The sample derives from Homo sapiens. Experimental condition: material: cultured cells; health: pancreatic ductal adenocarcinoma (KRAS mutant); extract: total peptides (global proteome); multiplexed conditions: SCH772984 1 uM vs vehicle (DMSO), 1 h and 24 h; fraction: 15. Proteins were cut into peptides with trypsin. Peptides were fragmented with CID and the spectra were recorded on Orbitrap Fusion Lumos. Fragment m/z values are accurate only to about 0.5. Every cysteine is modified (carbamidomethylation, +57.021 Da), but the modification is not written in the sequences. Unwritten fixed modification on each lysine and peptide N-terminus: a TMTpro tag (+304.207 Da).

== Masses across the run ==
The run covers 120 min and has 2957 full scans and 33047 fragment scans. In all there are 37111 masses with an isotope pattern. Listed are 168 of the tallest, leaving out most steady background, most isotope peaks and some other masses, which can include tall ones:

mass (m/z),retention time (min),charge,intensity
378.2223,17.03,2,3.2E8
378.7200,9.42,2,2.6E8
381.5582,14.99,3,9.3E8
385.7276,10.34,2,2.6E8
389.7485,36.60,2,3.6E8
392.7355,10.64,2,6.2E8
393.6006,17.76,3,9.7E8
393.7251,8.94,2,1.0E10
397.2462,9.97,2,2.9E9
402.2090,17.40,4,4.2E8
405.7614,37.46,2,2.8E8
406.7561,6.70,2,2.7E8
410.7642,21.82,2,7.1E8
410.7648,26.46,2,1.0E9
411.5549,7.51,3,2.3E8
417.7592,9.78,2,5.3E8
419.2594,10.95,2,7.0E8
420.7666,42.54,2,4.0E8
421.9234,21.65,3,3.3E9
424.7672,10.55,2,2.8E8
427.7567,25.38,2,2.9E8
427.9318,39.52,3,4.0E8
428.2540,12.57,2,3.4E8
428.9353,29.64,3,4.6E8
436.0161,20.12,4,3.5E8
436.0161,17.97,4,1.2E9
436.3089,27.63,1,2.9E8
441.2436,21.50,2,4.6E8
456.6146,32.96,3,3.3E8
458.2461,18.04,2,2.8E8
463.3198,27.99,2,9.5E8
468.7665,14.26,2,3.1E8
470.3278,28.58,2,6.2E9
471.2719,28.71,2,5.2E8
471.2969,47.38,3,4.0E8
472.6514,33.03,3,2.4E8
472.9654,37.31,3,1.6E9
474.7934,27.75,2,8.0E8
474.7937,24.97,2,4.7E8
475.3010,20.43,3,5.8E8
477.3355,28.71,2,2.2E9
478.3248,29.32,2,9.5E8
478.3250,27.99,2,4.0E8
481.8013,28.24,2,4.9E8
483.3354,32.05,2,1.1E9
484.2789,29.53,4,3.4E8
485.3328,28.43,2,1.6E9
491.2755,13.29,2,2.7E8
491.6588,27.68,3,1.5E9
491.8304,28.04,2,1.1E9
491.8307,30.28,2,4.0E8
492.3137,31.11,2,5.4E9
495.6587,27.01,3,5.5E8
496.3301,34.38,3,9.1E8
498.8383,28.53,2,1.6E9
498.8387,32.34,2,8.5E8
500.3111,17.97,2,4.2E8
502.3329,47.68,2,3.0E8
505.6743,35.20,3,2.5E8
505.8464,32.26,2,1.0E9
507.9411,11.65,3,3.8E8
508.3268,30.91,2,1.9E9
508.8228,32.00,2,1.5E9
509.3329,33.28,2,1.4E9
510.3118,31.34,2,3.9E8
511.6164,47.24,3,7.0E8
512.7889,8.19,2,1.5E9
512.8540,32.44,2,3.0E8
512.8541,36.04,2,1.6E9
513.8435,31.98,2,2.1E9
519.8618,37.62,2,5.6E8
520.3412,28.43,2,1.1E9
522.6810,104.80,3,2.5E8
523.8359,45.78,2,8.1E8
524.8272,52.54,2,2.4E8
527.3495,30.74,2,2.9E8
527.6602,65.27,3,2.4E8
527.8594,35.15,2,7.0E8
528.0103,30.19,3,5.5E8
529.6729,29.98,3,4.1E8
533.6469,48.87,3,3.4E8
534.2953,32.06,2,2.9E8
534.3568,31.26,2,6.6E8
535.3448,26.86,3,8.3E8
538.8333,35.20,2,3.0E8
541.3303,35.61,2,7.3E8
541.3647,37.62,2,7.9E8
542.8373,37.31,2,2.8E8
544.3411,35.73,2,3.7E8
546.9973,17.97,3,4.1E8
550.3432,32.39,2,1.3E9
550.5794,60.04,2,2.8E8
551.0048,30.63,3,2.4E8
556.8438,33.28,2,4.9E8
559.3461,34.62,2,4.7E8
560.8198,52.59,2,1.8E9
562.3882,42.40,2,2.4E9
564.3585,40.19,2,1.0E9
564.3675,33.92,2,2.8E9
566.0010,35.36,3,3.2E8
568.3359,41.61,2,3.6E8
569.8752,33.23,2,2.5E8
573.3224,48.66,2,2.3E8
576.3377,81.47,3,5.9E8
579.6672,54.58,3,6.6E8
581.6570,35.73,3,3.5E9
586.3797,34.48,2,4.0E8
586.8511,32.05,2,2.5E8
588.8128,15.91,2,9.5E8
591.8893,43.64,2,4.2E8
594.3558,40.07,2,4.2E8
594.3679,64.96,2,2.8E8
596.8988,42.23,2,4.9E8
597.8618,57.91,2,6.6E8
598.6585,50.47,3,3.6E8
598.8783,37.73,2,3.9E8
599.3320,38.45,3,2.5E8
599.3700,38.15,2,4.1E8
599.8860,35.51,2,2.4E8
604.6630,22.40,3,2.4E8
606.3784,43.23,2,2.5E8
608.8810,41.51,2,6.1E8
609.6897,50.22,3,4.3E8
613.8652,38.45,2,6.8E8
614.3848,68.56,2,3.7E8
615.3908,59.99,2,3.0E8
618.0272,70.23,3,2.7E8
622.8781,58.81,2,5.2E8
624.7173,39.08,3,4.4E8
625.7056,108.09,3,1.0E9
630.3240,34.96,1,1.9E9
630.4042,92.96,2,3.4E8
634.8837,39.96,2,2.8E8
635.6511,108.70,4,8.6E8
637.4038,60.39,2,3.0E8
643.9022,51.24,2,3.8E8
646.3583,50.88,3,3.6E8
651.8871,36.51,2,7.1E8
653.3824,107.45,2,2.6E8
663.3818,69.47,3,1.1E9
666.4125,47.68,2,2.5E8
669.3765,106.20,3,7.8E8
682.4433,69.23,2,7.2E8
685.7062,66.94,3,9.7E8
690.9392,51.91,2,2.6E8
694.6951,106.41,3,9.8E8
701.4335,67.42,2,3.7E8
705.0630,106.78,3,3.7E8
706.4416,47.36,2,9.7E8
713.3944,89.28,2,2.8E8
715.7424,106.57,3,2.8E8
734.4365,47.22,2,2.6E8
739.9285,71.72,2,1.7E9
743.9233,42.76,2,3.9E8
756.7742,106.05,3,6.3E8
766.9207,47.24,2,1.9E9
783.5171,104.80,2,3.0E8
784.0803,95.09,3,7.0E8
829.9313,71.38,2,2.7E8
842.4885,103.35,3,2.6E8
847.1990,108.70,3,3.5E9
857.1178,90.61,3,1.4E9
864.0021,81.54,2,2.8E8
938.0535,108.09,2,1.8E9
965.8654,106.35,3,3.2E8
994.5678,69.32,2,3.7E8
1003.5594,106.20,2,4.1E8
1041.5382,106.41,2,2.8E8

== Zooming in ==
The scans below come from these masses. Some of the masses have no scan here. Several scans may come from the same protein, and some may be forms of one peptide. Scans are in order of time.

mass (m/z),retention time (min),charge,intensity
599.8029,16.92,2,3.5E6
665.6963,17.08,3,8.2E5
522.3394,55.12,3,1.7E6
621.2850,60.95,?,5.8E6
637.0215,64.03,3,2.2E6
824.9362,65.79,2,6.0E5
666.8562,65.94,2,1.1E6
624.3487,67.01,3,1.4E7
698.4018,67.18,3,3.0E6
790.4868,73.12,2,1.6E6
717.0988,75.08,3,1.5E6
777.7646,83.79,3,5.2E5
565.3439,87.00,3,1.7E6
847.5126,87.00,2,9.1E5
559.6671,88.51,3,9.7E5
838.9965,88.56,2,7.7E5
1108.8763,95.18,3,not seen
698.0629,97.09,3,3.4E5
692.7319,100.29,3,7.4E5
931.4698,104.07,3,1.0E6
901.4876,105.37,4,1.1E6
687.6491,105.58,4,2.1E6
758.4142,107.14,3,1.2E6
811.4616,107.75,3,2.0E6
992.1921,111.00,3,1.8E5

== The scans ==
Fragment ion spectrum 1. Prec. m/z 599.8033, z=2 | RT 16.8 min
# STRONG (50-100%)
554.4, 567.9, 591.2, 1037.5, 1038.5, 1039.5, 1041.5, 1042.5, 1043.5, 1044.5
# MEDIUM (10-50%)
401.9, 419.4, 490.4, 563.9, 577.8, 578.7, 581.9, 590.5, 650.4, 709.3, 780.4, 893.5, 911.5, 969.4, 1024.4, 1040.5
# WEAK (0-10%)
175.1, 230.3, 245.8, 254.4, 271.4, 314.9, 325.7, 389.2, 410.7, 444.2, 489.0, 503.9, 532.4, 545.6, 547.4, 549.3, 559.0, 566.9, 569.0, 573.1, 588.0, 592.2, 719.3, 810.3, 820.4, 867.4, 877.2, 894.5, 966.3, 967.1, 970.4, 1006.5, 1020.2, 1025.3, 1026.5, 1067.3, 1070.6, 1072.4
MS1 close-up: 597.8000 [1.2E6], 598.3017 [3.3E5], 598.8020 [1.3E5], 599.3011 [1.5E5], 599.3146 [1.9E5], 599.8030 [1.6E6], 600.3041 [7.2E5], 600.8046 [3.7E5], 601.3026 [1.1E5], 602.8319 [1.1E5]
Peak annotations:
175.1 → y1 +R
389.2 → y3 +TL
549.3 → y4 +C
709.3 → y5 +C
780.4 → y6 +A
419.4 → b1 +N
490.4 → b2 +A
650.4 → b3 +C
810.3 → b4 +C
911.5 → b5 +T
1024.4 → b6 +L
271.4 → y2-17
532.4 → y4-17
893.5 → b5-18
1006.5 → b6-18
591.2 → p-18^2
1025.3 → b6 M+1
Candidates:
1. NACCTLR (99%)

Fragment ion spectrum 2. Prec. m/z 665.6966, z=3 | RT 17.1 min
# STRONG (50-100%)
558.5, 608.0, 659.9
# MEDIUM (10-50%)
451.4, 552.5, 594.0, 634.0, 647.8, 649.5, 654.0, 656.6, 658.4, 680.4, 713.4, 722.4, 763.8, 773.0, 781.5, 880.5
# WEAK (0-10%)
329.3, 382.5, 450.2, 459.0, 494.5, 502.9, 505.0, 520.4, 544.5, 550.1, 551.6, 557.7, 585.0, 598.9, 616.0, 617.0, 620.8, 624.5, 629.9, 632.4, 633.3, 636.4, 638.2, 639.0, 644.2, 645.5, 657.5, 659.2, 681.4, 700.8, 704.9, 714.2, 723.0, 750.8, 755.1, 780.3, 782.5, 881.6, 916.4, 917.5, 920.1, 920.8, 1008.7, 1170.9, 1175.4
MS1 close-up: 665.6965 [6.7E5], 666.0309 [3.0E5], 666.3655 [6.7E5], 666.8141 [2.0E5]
Peak annotations:
451.4 → y1 +K
552.5 → y2 +T
680.4 → y3 +Q
781.5 → y4 +T
880.5 → y5 +V
1008.7 → y6 +Q
505.0 → y6^2
520.4 → b2 +SQ
916.4 → b6
459.0 → b6^2
494.5 → b7^2 +A
558.5 → b8^2 +Q
608.0 → b9^2 +V
658.4 → b10^2 +T
722.4 → b11^2 +Q
773.0 → b12^2 +T
598.9 → b9-18^2
649.5 → b10-18^2
713.4 → b11-18^2
763.8 → b12-18^2
659.9 → p-18^3
681.4 → y3 M+1
782.5 → y4 M+1
881.6 → y5 M+1
Candidates:
1. SQHSGN[+0.9840]AQVTQTK (95%)

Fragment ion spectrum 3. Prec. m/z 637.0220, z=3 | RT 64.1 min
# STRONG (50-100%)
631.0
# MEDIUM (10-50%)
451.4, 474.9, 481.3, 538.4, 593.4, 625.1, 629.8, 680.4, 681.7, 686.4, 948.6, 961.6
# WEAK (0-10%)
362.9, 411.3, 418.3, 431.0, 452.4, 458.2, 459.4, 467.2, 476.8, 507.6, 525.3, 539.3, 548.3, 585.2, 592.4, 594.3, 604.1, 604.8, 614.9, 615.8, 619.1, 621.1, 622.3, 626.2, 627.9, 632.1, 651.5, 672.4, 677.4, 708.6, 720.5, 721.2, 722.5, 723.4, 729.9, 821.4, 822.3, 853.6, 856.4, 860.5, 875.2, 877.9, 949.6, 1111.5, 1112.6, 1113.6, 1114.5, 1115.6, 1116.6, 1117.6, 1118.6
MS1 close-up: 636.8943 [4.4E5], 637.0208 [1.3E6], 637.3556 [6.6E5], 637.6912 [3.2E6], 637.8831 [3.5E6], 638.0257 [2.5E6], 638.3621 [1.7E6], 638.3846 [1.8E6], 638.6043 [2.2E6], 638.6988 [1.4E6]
Peak annotations:
451.4 → y1 +K
538.4 → y2 +S
651.5 → y3 +L
722.5 → y4 +A
948.6 → y6 +PE
474.9 → y6^2
525.3 → y7^2 +T
592.4 → b2 +TW
860.5 → b4 +MH
961.6 → b5 +T
481.3 → b5^2
629.8 → b8^2 +PEA
686.4 → b9^2 +L
729.9 → b10^2 +S
631.0 → p-18^3
452.4 → y1 M+1
539.3 → y2 M+1
949.6 → y6 M+1
Candidates:
1. TWMHTPEALSK (99%)

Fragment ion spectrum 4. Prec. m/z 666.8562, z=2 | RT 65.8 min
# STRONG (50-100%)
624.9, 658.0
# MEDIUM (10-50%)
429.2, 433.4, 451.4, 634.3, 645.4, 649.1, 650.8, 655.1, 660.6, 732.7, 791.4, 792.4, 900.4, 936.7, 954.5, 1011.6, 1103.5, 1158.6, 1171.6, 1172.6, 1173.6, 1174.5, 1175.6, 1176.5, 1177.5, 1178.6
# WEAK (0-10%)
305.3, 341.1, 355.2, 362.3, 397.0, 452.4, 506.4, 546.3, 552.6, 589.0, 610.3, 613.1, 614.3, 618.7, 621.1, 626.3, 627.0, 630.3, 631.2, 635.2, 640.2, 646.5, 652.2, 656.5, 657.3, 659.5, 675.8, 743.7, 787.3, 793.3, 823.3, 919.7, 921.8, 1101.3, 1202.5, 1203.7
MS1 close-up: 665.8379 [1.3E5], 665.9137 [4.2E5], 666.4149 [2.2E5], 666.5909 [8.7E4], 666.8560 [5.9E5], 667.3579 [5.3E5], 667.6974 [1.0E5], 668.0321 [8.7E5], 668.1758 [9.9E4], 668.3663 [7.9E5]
Peak annotations:
787.3 → y6
900.4 → y7 +L
433.4 → b1 +Q
546.3 → b2 +L
660.6 → b3 +N
791.4 → b4 +M
954.5 → b5 +Y
1011.6 → b6 +G
1158.6 → b7 +F
305.3 → y2-17
362.3 → y3-17
658.0 → p-18^2
Candidates:
1. QLNMYGFR (99%)

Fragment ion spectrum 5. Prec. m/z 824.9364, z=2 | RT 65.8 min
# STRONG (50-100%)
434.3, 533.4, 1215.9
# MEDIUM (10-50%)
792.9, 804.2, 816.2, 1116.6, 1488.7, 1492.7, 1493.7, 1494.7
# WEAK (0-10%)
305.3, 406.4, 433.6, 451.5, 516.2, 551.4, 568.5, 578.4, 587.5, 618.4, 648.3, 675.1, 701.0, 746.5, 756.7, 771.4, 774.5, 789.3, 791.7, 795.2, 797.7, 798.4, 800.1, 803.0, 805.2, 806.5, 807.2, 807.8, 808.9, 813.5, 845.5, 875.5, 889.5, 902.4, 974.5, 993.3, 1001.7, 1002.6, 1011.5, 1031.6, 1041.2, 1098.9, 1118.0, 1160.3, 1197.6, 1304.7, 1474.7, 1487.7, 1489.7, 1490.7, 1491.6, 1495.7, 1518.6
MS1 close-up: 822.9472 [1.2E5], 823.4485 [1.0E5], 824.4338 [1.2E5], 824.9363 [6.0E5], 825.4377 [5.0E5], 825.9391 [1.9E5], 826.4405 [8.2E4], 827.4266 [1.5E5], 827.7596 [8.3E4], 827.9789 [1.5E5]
Peak annotations:
533.4 → y5
648.3 → y6 +D
875.5 → y9 +AGV
974.5 → y10 +V
1031.6 → y11 +G
1215.9 → y13 +PS
434.3 → b1 +E
618.4 → b3 +PS
774.5 → b5 +GV
845.5 → b6 +A
1001.7 → b8 +GV
1116.6 → b9 +D
1304.7 → b11 +GM
1474.7 → b13 +LG
1197.6 → y13-18
406.4 → a1
746.5 → a5
816.2 → p-18^2
1002.6 → b8 M+1
Candidates:
1. EPSGVAGVDGMLGR (99%)

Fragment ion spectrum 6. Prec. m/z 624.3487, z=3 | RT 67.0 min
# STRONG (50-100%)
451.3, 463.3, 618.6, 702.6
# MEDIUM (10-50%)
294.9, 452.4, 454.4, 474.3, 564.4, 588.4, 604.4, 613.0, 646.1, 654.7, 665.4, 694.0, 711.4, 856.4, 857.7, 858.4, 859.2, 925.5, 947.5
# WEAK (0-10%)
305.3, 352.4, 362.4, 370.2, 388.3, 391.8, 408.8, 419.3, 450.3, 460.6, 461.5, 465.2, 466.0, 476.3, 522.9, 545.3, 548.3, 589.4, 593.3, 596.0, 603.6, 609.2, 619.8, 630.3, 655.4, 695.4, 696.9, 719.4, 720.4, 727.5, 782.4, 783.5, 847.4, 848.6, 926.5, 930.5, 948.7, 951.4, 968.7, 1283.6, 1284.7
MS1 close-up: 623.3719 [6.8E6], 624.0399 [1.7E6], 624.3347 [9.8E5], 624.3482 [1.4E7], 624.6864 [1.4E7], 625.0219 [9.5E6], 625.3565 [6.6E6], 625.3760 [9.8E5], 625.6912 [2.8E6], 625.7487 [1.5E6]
Peak annotations:
451.3 → y1 +K
588.4 → y2 +H
294.9 → y2^2
408.8 → y4^2 +LD
545.3 → y6^2 +WS
702.6 → y9^2 +QVS
695.4 → b3 +YQV
782.4 → b4 +S
968.7 → b5 +W
1283.6 → b8 +SLD
618.6 → p-18^3
589.4 → y2 M+1
783.5 → b4 M+1
1284.7 → b8 M+1
Candidates:
1. YQVSWSLDHK (99%)

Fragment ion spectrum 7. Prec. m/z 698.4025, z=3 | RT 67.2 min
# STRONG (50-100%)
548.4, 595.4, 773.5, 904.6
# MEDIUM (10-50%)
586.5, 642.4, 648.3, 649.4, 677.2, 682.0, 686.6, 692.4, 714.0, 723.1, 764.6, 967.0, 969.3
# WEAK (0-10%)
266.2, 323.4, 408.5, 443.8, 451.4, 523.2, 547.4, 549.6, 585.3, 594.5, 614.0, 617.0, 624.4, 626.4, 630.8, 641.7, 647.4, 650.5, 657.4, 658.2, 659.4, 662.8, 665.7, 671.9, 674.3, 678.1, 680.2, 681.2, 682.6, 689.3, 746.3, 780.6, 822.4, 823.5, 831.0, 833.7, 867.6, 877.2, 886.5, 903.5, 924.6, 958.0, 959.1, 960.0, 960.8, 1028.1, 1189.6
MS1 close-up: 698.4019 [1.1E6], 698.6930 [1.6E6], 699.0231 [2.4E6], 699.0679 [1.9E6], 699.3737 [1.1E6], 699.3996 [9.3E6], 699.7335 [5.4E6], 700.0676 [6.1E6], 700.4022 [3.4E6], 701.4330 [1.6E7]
Peak annotations:
451.4 → y1 +K
548.4 → y2 +P
649.4 → y3 +T
780.6 → y4 +M
867.6 → y5 +S
924.6 → y6 +G
1189.6 → y9 +PPA
595.4 → y9^2
630.8 → y10^2 +A
647.4 → b3 +ITQ
833.7 → b5 +VS
904.6 → b6 +A
614.0 → b10^2
723.1 → b12^2 +SM
773.5 → b13^2 +T
586.5 → y9-18^2
648.3 → b11-18^2
714.0 → b12-18^2
764.6 → b13-18^2
692.4 → p-18^3
549.6 → y2 M+1
650.5 → y3 M+1
Candidates:
1. ITQVSAPPAGSMTPK (99%)

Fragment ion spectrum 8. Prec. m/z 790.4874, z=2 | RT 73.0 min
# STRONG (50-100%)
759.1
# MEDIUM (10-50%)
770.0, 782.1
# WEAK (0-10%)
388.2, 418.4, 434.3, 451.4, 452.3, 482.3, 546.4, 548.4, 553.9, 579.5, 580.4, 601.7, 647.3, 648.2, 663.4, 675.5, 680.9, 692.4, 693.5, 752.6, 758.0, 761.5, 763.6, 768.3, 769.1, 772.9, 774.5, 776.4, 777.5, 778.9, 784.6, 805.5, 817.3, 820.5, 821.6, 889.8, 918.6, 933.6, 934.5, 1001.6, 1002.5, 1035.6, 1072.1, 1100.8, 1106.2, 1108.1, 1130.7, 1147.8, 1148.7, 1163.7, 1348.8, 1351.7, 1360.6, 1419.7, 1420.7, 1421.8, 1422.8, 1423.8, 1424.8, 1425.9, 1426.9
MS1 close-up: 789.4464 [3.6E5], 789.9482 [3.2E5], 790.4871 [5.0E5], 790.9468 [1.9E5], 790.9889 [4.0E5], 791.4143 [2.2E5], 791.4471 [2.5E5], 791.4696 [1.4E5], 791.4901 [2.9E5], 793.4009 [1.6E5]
Peak annotations:
451.4 → y1 +K
579.5 → y2 +Q
692.4 → y3 +L
763.6 → y4 +A
820.5 → y5 +G
933.6 → y6 +L
548.4 → b2 +EN
647.3 → b3 +V
1001.6 → b7
452.3 → y1 M+1
580.4 → y2 M+1
693.5 → y3 M+1
Candidates:
1. ENVLGALQK (90%)

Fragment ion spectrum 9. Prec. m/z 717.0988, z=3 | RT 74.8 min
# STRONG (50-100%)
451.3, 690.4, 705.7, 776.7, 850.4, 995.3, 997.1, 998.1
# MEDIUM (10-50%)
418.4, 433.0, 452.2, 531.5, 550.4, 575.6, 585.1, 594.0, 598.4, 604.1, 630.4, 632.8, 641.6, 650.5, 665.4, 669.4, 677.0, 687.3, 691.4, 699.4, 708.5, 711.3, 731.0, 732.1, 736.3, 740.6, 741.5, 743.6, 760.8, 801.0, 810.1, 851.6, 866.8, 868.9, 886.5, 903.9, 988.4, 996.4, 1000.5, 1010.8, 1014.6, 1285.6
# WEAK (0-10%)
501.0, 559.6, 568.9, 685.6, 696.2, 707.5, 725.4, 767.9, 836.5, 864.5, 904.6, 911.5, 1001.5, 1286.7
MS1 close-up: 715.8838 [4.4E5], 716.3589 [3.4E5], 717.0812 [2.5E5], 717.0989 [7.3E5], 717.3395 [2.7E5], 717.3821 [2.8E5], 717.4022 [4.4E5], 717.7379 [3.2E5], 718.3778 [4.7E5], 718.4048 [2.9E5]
Peak annotations:
864.5 → y5
433.0 → y5^2
575.6 → y8^2 +IGD
760.8 → y12^2
810.1 → y13^2 +V
866.8 → y14^2 +L
418.4 → b1 +I
531.5 → b2 +L
630.4 → b3 +V
687.3 → b4 +G
1000.5 → b7 +PSE
501.0 → b7^2
1285.6 → b10 +IGD
988.4 → b14^2
669.4 → b4-18
711.3 → p-18^3
1001.5 → b7 M+1
1286.7 → b10 M+1
Candidates:
1. ILVGPSEIGDASKVR (98%)

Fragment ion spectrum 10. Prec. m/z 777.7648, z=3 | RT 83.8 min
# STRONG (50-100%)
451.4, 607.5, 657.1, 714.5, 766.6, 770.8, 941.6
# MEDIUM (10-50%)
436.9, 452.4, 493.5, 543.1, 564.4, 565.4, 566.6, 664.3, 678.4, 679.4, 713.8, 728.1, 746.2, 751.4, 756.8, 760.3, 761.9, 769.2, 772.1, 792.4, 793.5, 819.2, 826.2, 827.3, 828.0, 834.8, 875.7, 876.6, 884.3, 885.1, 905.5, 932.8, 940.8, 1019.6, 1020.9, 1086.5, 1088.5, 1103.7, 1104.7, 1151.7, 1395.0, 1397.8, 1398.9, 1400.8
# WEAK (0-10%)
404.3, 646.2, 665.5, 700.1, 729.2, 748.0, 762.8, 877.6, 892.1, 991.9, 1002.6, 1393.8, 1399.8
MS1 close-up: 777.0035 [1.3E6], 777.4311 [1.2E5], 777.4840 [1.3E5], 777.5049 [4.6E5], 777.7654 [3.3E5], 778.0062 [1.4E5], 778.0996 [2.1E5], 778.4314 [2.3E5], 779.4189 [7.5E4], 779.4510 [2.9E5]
Peak annotations:
451.4 → y1 +K
564.4 → y2 +I
678.4 → y3 +N
792.4 → y4 +N
905.5 → y5 +L
1019.6 → y6 +N
892.1 → y13^2
664.3 → b3 +EN[+0.9840]D
436.9 → b5^2 +AH
493.5 → b6^2 +L
543.1 → b7^2 +V
607.5 → b8^2 +E
657.1 → b9^2 +V
713.8 → b10^2 +N
770.8 → b11^2 +L
827.3 → b12^2 +N
884.3 → b13^2 +N
1002.6 → y6-17
646.2 → b3-18
452.4 → y1 M+1
565.4 → y2 M+1
679.4 → y3 M+1
793.5 → y4 M+1
Candidates:
1. EN[+0.9840]DAHLVEVNLNNIK (95%)

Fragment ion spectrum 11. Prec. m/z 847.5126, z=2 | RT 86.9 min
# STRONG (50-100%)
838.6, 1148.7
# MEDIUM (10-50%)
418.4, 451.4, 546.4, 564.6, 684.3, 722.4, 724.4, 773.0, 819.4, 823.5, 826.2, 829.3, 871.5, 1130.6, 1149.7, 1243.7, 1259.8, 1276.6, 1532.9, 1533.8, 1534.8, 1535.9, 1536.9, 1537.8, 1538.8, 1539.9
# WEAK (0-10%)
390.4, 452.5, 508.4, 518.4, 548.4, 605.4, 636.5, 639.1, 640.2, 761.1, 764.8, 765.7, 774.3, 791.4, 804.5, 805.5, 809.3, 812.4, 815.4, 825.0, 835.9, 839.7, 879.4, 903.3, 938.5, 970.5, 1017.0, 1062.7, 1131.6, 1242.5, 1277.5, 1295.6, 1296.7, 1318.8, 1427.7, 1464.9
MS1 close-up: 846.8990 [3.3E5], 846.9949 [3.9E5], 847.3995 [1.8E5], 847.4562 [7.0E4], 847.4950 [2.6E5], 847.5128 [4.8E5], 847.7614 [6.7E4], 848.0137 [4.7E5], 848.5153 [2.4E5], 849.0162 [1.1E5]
Peak annotations:
451.4 → y1 +K
564.6 → y2 +I
724.4 → y3 +C
823.5 → y4 +V
938.5 → y5 +D
1148.7 → y7 +PL
1276.6 → y8 +Q
639.1 → y8^2
418.4 → b1 +I
546.4 → b2 +Q
871.5 → b5 +PLD
970.5 → b6 +V
1130.6 → b7 +C
1243.7 → b8 +I
1259.8 → y8-17
390.4 → a1
518.4 → a2
838.6 → p-18^2
452.5 → y1 M+1
1149.7 → y7 M+1
1277.5 → y8 M+1
Candidates:
1. IQPLDVCIK (99%)

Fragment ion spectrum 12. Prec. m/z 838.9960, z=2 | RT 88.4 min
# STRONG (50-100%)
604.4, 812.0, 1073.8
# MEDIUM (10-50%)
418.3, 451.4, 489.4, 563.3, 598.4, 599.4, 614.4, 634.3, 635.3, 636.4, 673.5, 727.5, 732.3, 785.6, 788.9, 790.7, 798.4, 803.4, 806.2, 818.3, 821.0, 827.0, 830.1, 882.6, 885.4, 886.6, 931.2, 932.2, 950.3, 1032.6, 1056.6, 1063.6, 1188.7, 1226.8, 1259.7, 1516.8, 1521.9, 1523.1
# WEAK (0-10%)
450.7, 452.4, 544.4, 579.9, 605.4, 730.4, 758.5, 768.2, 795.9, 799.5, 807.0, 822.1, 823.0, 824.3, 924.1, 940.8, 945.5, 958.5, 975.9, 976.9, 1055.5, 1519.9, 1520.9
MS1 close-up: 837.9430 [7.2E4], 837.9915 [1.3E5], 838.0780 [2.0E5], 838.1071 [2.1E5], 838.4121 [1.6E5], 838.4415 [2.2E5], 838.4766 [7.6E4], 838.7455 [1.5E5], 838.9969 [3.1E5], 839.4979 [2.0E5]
Peak annotations:
451.4 → y1 +K
727.5 → y3 +YI
945.5 → y5 +FA
1188.7 → y7 +EN
1259.7 → y8 +A
418.3 → b1 +I
489.4 → b2 +A
732.3 → b4 +EN
1226.8 → b8
830.1 → p-18^2
452.4 → y1 M+1
Candidates:
1. IAENFAYIK (90%)
2. IAENFAIYK (10%)

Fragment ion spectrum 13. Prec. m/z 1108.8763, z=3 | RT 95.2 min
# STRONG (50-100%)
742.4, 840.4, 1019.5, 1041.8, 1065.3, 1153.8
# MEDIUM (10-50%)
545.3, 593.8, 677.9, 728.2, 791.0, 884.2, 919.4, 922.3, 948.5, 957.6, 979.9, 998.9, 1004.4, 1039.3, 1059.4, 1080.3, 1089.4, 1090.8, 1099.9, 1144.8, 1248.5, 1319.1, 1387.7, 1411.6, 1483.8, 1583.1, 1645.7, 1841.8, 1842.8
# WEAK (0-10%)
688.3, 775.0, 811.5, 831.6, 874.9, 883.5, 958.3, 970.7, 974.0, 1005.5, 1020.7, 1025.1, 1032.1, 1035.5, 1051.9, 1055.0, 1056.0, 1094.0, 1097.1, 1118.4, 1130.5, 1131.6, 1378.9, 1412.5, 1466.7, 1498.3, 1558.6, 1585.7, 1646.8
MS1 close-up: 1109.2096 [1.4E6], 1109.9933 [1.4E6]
Peak annotations:
688.3 → y6
922.3 → y8 +FS
1019.5 → y9 +P
1248.5 → y11 +TQ
1411.6 → y12 +Y
1558.6 → y13 +F
1645.7 → y14 +S
1841.8 → y16 +PV
1118.4 → y20^2
545.3 → b7^2
593.8 → b8^2 +P
677.9 → b10^2 +PA
1483.8 → b11 +E
742.4 → b11^2
791.0 → b12^2 +P
840.4 → b13^2 +V
884.2 → b14^2 +S
957.6 → b15^2 +F
1039.3 → b16^2 +Y
1153.8 → b18^2 +TQ
1319.1 → b21^2 +PFS
1387.7 → b22^2 +H
979.9 → b23^3 +Y
998.9 → b24^3 +G
1041.8 → b25^3 +Q
1065.3 → b26^3 +A
1130.5 → y10-17
1466.7 → b11-17
874.9 → b14-18^2
948.5 → b15-18^2
1144.8 → b18-18^2
1089.4 → b17^2 or b7
1131.6 → y10-17 M+1
1412.5 → y12 M+1
1646.8 → y14 M+1
1842.8 → y16 M+1
Candidates:
1. ERPGSEEPPAEPVSFYTQPFSHYGQAL (99%)

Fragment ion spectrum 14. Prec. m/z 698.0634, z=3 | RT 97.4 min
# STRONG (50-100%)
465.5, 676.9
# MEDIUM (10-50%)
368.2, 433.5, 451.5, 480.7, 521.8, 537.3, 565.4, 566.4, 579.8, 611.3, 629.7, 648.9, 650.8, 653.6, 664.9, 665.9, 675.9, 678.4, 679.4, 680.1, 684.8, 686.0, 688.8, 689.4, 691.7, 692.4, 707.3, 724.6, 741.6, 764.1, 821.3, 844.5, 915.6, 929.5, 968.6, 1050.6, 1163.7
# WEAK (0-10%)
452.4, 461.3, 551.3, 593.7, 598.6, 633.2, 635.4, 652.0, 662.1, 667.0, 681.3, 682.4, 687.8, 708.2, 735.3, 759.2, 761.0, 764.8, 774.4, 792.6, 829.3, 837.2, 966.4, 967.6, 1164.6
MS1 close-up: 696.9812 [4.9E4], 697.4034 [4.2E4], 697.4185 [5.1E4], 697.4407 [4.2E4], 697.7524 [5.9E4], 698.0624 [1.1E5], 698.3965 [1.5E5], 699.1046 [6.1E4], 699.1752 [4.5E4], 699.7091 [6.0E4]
Peak annotations:
451.5 → y1 +K
735.3 → y3 +HM[+15.9949]
368.2 → y3^2
929.5 → y5 +PP
465.5 → y5^2
521.8 → y6^2 +I
837.2 → y12^2
774.4 → b5
461.3 → b6^2 +F
1050.6 → b7 +E
1163.7 → b8 +I
692.4 → p-18^3
452.4 → y1 M+1
1164.6 → b8 M+1
Candidates:
1. DLGLAFEIPPHM[+15.9949]K (99%)

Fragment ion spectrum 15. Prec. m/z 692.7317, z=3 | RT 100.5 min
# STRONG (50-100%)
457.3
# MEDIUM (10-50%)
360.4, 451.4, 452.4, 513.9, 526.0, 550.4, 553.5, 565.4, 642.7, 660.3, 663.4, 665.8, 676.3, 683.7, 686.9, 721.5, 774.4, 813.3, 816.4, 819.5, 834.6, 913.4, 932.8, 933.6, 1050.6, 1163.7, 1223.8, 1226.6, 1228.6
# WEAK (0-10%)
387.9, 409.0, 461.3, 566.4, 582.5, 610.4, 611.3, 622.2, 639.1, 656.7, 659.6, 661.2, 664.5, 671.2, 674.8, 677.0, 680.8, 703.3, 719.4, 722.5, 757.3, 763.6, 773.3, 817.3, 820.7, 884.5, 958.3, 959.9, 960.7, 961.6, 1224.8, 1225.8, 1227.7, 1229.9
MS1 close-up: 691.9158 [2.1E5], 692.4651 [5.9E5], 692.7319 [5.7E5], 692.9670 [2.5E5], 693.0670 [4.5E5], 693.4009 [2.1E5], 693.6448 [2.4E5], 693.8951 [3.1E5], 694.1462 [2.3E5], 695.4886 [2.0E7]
Relative to scan 14, this peptide measures about 16.00 Da lighter. Shared peaks include that scan's b5, b6^2, b7, b8 and y1. Shifted by that mass, divided by the ion's charge: scan 14's y3 to 719.4, y3^2 to 360.4, y5 to 913.4, y5^2 to 457.3, y6^2 to 513.9.
Peak annotations:
451.4 → y1 +K
719.4 → y3 +HM
360.4 → y3^2
816.4 → y4 +P
409.0 → y4^2
913.4 → y5 +P
457.3 → y5^2
513.9 → y6^2 +I
703.3 → b4
774.4 → b5 +A
461.3 → b6^2 +F
1050.6 → b7 +E
526.0 → b7^2
1163.7 → b8 +I
813.3 → b12^2
565.4 → y2-17
582.5 → y2 or b8^2
686.9 → p-18^3
452.4 → y1 M+1
566.4 → y2-17 M+1
817.3 → y4 M+1
Candidates:
1. DLGLAFEIPPHMK (99%)

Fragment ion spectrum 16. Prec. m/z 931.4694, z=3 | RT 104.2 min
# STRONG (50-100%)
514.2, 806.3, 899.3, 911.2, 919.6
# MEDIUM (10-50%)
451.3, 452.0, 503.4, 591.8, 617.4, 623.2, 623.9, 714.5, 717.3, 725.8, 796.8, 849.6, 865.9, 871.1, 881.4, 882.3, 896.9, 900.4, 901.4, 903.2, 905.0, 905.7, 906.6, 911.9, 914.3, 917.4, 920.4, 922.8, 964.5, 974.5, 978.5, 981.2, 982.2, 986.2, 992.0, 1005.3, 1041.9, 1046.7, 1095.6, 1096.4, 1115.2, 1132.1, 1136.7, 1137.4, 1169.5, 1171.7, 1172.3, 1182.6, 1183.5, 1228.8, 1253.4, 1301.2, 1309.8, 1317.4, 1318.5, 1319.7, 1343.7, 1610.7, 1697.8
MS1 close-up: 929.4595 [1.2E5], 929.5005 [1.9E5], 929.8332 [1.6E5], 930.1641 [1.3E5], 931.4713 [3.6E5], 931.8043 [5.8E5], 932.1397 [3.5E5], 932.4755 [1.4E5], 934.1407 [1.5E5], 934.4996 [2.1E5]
Peak annotations:
503.4 → y4
717.3 → y6 +TL
1169.5 → y9 +CEY
1343.7 → y11 +SS
1610.7 → y14 +PGI
806.3 → y14^2
1697.8 → y15 +S
849.6 → y15^2
992.0 → y18^2 +ATI
881.4 → b5
1095.6 → b7 +TI
1182.6 → b8 +S
725.8 → b11^2 +PGI
1253.4 → b20^2
1309.8 → b21^2 +L
896.9 → y16-18^2
964.5 → b6-18
1136.7 → b18-18^2
1183.5 → b8 M+1
Candidates:
1. TCMIATISPGISSCEYTLNTLR (90%)

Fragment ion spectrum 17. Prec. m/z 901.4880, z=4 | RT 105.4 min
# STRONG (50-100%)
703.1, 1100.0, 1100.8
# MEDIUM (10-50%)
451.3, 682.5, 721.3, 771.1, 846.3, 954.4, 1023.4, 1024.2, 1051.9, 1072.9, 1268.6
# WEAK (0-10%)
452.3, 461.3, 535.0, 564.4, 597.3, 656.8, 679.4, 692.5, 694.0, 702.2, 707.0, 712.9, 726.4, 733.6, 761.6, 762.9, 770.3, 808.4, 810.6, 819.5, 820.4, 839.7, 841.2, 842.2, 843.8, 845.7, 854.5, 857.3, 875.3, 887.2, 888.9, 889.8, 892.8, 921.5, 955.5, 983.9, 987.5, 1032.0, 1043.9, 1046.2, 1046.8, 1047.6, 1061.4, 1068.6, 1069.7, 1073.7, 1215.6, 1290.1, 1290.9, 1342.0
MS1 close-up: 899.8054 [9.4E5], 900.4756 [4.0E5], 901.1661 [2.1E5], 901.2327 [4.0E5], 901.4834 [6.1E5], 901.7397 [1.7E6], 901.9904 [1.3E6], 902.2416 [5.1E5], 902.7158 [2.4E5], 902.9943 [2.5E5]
Peak annotations:
451.3 → y1 +K
564.4 → y2 +L
679.4 → y3 +D
703.1 → y10^2
1268.6 → y21^2
921.5 → b5
461.3 → b5^2
1068.6 → b6 +F
1100.0 → b17^2
452.3 → y1 M+1
1069.7 → b6 M+1
Candidates:
1. NFQNIFPPSATLHLSNIPPSVSEEDLK (90%)

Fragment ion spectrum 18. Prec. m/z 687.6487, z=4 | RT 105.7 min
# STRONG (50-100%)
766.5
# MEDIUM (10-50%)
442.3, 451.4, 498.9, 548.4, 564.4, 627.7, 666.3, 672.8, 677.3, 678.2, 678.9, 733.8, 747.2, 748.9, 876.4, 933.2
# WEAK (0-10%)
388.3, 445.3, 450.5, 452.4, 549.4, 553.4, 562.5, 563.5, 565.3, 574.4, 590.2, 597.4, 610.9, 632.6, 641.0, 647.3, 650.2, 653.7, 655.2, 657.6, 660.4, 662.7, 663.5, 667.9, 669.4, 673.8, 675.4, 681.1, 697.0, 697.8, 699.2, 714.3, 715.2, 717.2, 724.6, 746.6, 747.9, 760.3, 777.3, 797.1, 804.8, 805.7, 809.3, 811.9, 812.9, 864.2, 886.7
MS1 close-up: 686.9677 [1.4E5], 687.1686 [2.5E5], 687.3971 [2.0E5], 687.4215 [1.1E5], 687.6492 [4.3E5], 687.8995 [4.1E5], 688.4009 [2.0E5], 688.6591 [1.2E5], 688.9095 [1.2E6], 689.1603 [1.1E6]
Peak annotations:
451.4 → y1 +K
442.3 → y2^2 +K
498.9 → y3^2 +L
747.9 → b11^2
876.4 → b13^2 +EE
933.2 → b14^2 +L
452.4 → y1 M+1
Candidates:
1. QNDQVSFASLVEELKK (99%)

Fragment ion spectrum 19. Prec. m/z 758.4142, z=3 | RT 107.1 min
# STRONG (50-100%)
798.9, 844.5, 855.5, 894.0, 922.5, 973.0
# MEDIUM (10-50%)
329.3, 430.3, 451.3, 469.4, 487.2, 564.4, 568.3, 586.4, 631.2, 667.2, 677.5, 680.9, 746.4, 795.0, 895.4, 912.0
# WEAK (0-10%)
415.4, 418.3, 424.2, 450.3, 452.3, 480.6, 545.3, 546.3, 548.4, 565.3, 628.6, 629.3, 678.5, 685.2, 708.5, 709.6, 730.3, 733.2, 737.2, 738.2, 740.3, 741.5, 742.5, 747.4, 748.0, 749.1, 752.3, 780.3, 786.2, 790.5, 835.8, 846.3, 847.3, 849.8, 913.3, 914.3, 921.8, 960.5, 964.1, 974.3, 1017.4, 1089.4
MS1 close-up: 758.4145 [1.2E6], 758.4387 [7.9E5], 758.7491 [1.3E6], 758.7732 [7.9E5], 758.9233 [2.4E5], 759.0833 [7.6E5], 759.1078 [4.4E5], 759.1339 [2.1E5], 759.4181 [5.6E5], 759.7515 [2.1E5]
Peak annotations:
329.3 → y3 +PGR
430.3 → y4 +T
487.2 → y5 +G
586.4 → y6 +V
548.4 → b2 +DQ
847.3 → b5 +LSV
960.5 → b6 +L
631.2 → b9^2 +EN[+0.9840]G
680.9 → b10^2 +V
795.0 → b12^2 +DI
844.5 → b13^2 +V
894.0 → b14^2 +V
922.5 → b15^2 +G
973.0 → b16^2 +T
568.3 → y6-18
Candidates:
1. DQLSVLEN[+0.9840]GVDIVVGTPGR (95%)

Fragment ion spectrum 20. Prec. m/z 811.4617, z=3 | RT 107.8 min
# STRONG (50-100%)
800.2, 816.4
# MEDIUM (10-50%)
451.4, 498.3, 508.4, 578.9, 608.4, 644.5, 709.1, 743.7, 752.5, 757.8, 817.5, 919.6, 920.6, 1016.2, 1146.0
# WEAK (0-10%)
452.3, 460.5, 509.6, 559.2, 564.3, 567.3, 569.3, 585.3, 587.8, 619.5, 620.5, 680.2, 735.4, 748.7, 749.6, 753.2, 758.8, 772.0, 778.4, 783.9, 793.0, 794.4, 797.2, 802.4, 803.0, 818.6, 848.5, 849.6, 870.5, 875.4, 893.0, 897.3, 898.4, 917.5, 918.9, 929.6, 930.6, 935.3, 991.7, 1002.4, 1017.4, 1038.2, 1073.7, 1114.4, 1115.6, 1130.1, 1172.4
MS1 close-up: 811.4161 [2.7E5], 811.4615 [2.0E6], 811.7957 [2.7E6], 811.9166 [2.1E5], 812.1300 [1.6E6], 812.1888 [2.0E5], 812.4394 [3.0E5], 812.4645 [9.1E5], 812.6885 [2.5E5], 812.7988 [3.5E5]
Peak annotations:
816.4 → y7
929.6 → y8 +L
757.8 → y14^2
793.0 → y15^2 +A
735.4 → b4
848.5 → b5 +I
919.6 → b6 +A
644.5 → b10^2
752.5 → b12^2 +ES
743.7 → b12-18^2
800.2 → b13-18^2
709.1 → y13^2 or b11^2
817.5 → y7 M+1
920.6 → b6 M+1
930.6 → y8 M+1
Candidates:
1. SITEIAPTGIESLPVNFALR (90%)

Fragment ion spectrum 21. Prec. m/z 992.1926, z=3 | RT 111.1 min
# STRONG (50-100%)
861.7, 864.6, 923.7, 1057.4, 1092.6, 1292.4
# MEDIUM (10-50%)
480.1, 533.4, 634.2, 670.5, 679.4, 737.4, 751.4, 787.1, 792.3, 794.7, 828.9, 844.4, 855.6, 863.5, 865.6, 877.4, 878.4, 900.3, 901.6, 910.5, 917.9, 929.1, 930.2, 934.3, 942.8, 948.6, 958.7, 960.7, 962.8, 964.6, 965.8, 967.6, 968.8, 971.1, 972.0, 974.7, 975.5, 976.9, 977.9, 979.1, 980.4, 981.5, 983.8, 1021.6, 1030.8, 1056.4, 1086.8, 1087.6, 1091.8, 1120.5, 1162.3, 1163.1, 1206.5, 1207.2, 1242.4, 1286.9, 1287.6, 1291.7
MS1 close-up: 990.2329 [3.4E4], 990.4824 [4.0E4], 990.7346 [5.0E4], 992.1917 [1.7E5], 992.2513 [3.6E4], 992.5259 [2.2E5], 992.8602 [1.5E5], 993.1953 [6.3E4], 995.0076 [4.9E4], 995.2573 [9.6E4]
Peak annotations:
634.2 → y7
792.3 → y9 +SA
934.3 → y11 +AA
1057.4 → b8
929.1 → b16^2
964.6 → b17^2 +A
1056.4 → b19^2 +LA
1206.5 → b23^2
1242.4 → b24^2 +A
1291.7 → b25^2 +V
863.5 → y10 or b15-18^2
Candidates:
1. AQAALQAVNSVQSGNLALAASAAAVDAGM (60%)

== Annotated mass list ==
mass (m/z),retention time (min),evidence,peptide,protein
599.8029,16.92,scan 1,NACCTLR,PTBP1 (or a close relative)
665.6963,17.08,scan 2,SQHSGN[+0.9840]AQVTQTK,DDX1
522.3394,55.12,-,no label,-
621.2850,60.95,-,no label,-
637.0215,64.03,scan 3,TWMHTPEALSK,GULP1
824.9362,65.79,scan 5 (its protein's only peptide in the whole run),EPSGVAGVDGMLGR,DDX54 (rests on one peptide)
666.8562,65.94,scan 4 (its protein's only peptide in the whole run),QLNMYGFR,HSF1 (or a close relative) (rests on one peptide)
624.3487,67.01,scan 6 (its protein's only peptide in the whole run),YQVSWSLDHK,SSR4 (rests on one peptide)
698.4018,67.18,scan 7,ITQVSAPPAGSMTPK,GULP1
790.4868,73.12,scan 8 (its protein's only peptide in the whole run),ENVLGALQK,ARMC9 (rests on one peptide)
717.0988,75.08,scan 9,ILVGPSEIGDASKVR,FLNC
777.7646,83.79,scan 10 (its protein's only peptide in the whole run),EN[+0.9840]DAHLVEVNLNNIK,TMOD3 (rests on one peptide)
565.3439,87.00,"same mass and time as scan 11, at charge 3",IQPLDVCIK,POGZ
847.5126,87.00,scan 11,IQPLDVCIK,POGZ
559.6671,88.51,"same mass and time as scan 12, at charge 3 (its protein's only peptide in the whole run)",IAENFAYIK,CYP2C18 (rests on one peptide)
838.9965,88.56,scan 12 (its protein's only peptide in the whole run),IAENFAYIK,CYP2C18 (rests on one peptide)
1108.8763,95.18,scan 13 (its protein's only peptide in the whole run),ERPGSEEPPAEPVSFYTQPFSHYGQAL,RNPEP (rests on one peptide)
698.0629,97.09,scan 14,DLGLAFEIPPHM[+15.9949]K,DDX1
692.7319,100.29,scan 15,DLGLAFEIPPHMK,DDX1
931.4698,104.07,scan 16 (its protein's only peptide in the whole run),TCMIATISPGISSCEYTLNTLR,KIF2C (rests on one peptide)
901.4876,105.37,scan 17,NFQNIFPPSATLHLSNIPPSVSEEDLK,PTBP1
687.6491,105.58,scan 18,QNDQVSFASLVEELKK,KTN1
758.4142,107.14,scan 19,DQLSVLEN[+0.9840]GVDIVVGTPGR,DDX1
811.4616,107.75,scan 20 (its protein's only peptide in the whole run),SITEIAPTGIESLPVNFALR,TRIM59 (or a close relative) (rests on one peptide)
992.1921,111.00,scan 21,AQAALQAVNSVQSGNLALAASAAAVDAGM (uncertain),"PTBP1, if the peptide is right"

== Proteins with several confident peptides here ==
- Scans 1 and 17: 2 peptides of Polypyrimidine tract-binding protein 1 (PTBP1, P26599). These scans cover residues 248-254 and 471-497 of its 557 residues. 1 of the peptides could also come from a close relative. Scan 21 may belong here too.
- Scans 2, 14, 15 and 19: 3 peptides of ATP-dependent RNA helicase DDX1 (DDX1, Q92499). These scans cover residues 211-223, 269-281 and 331-349 of its 740 residues.
- Scans 3 and 7: 2 peptides of PTB domain-containing engulfment adapter protein 1 (GULP1, Q9UBP9). These scans cover residues 12-22 and 196-210 of its 304 residues.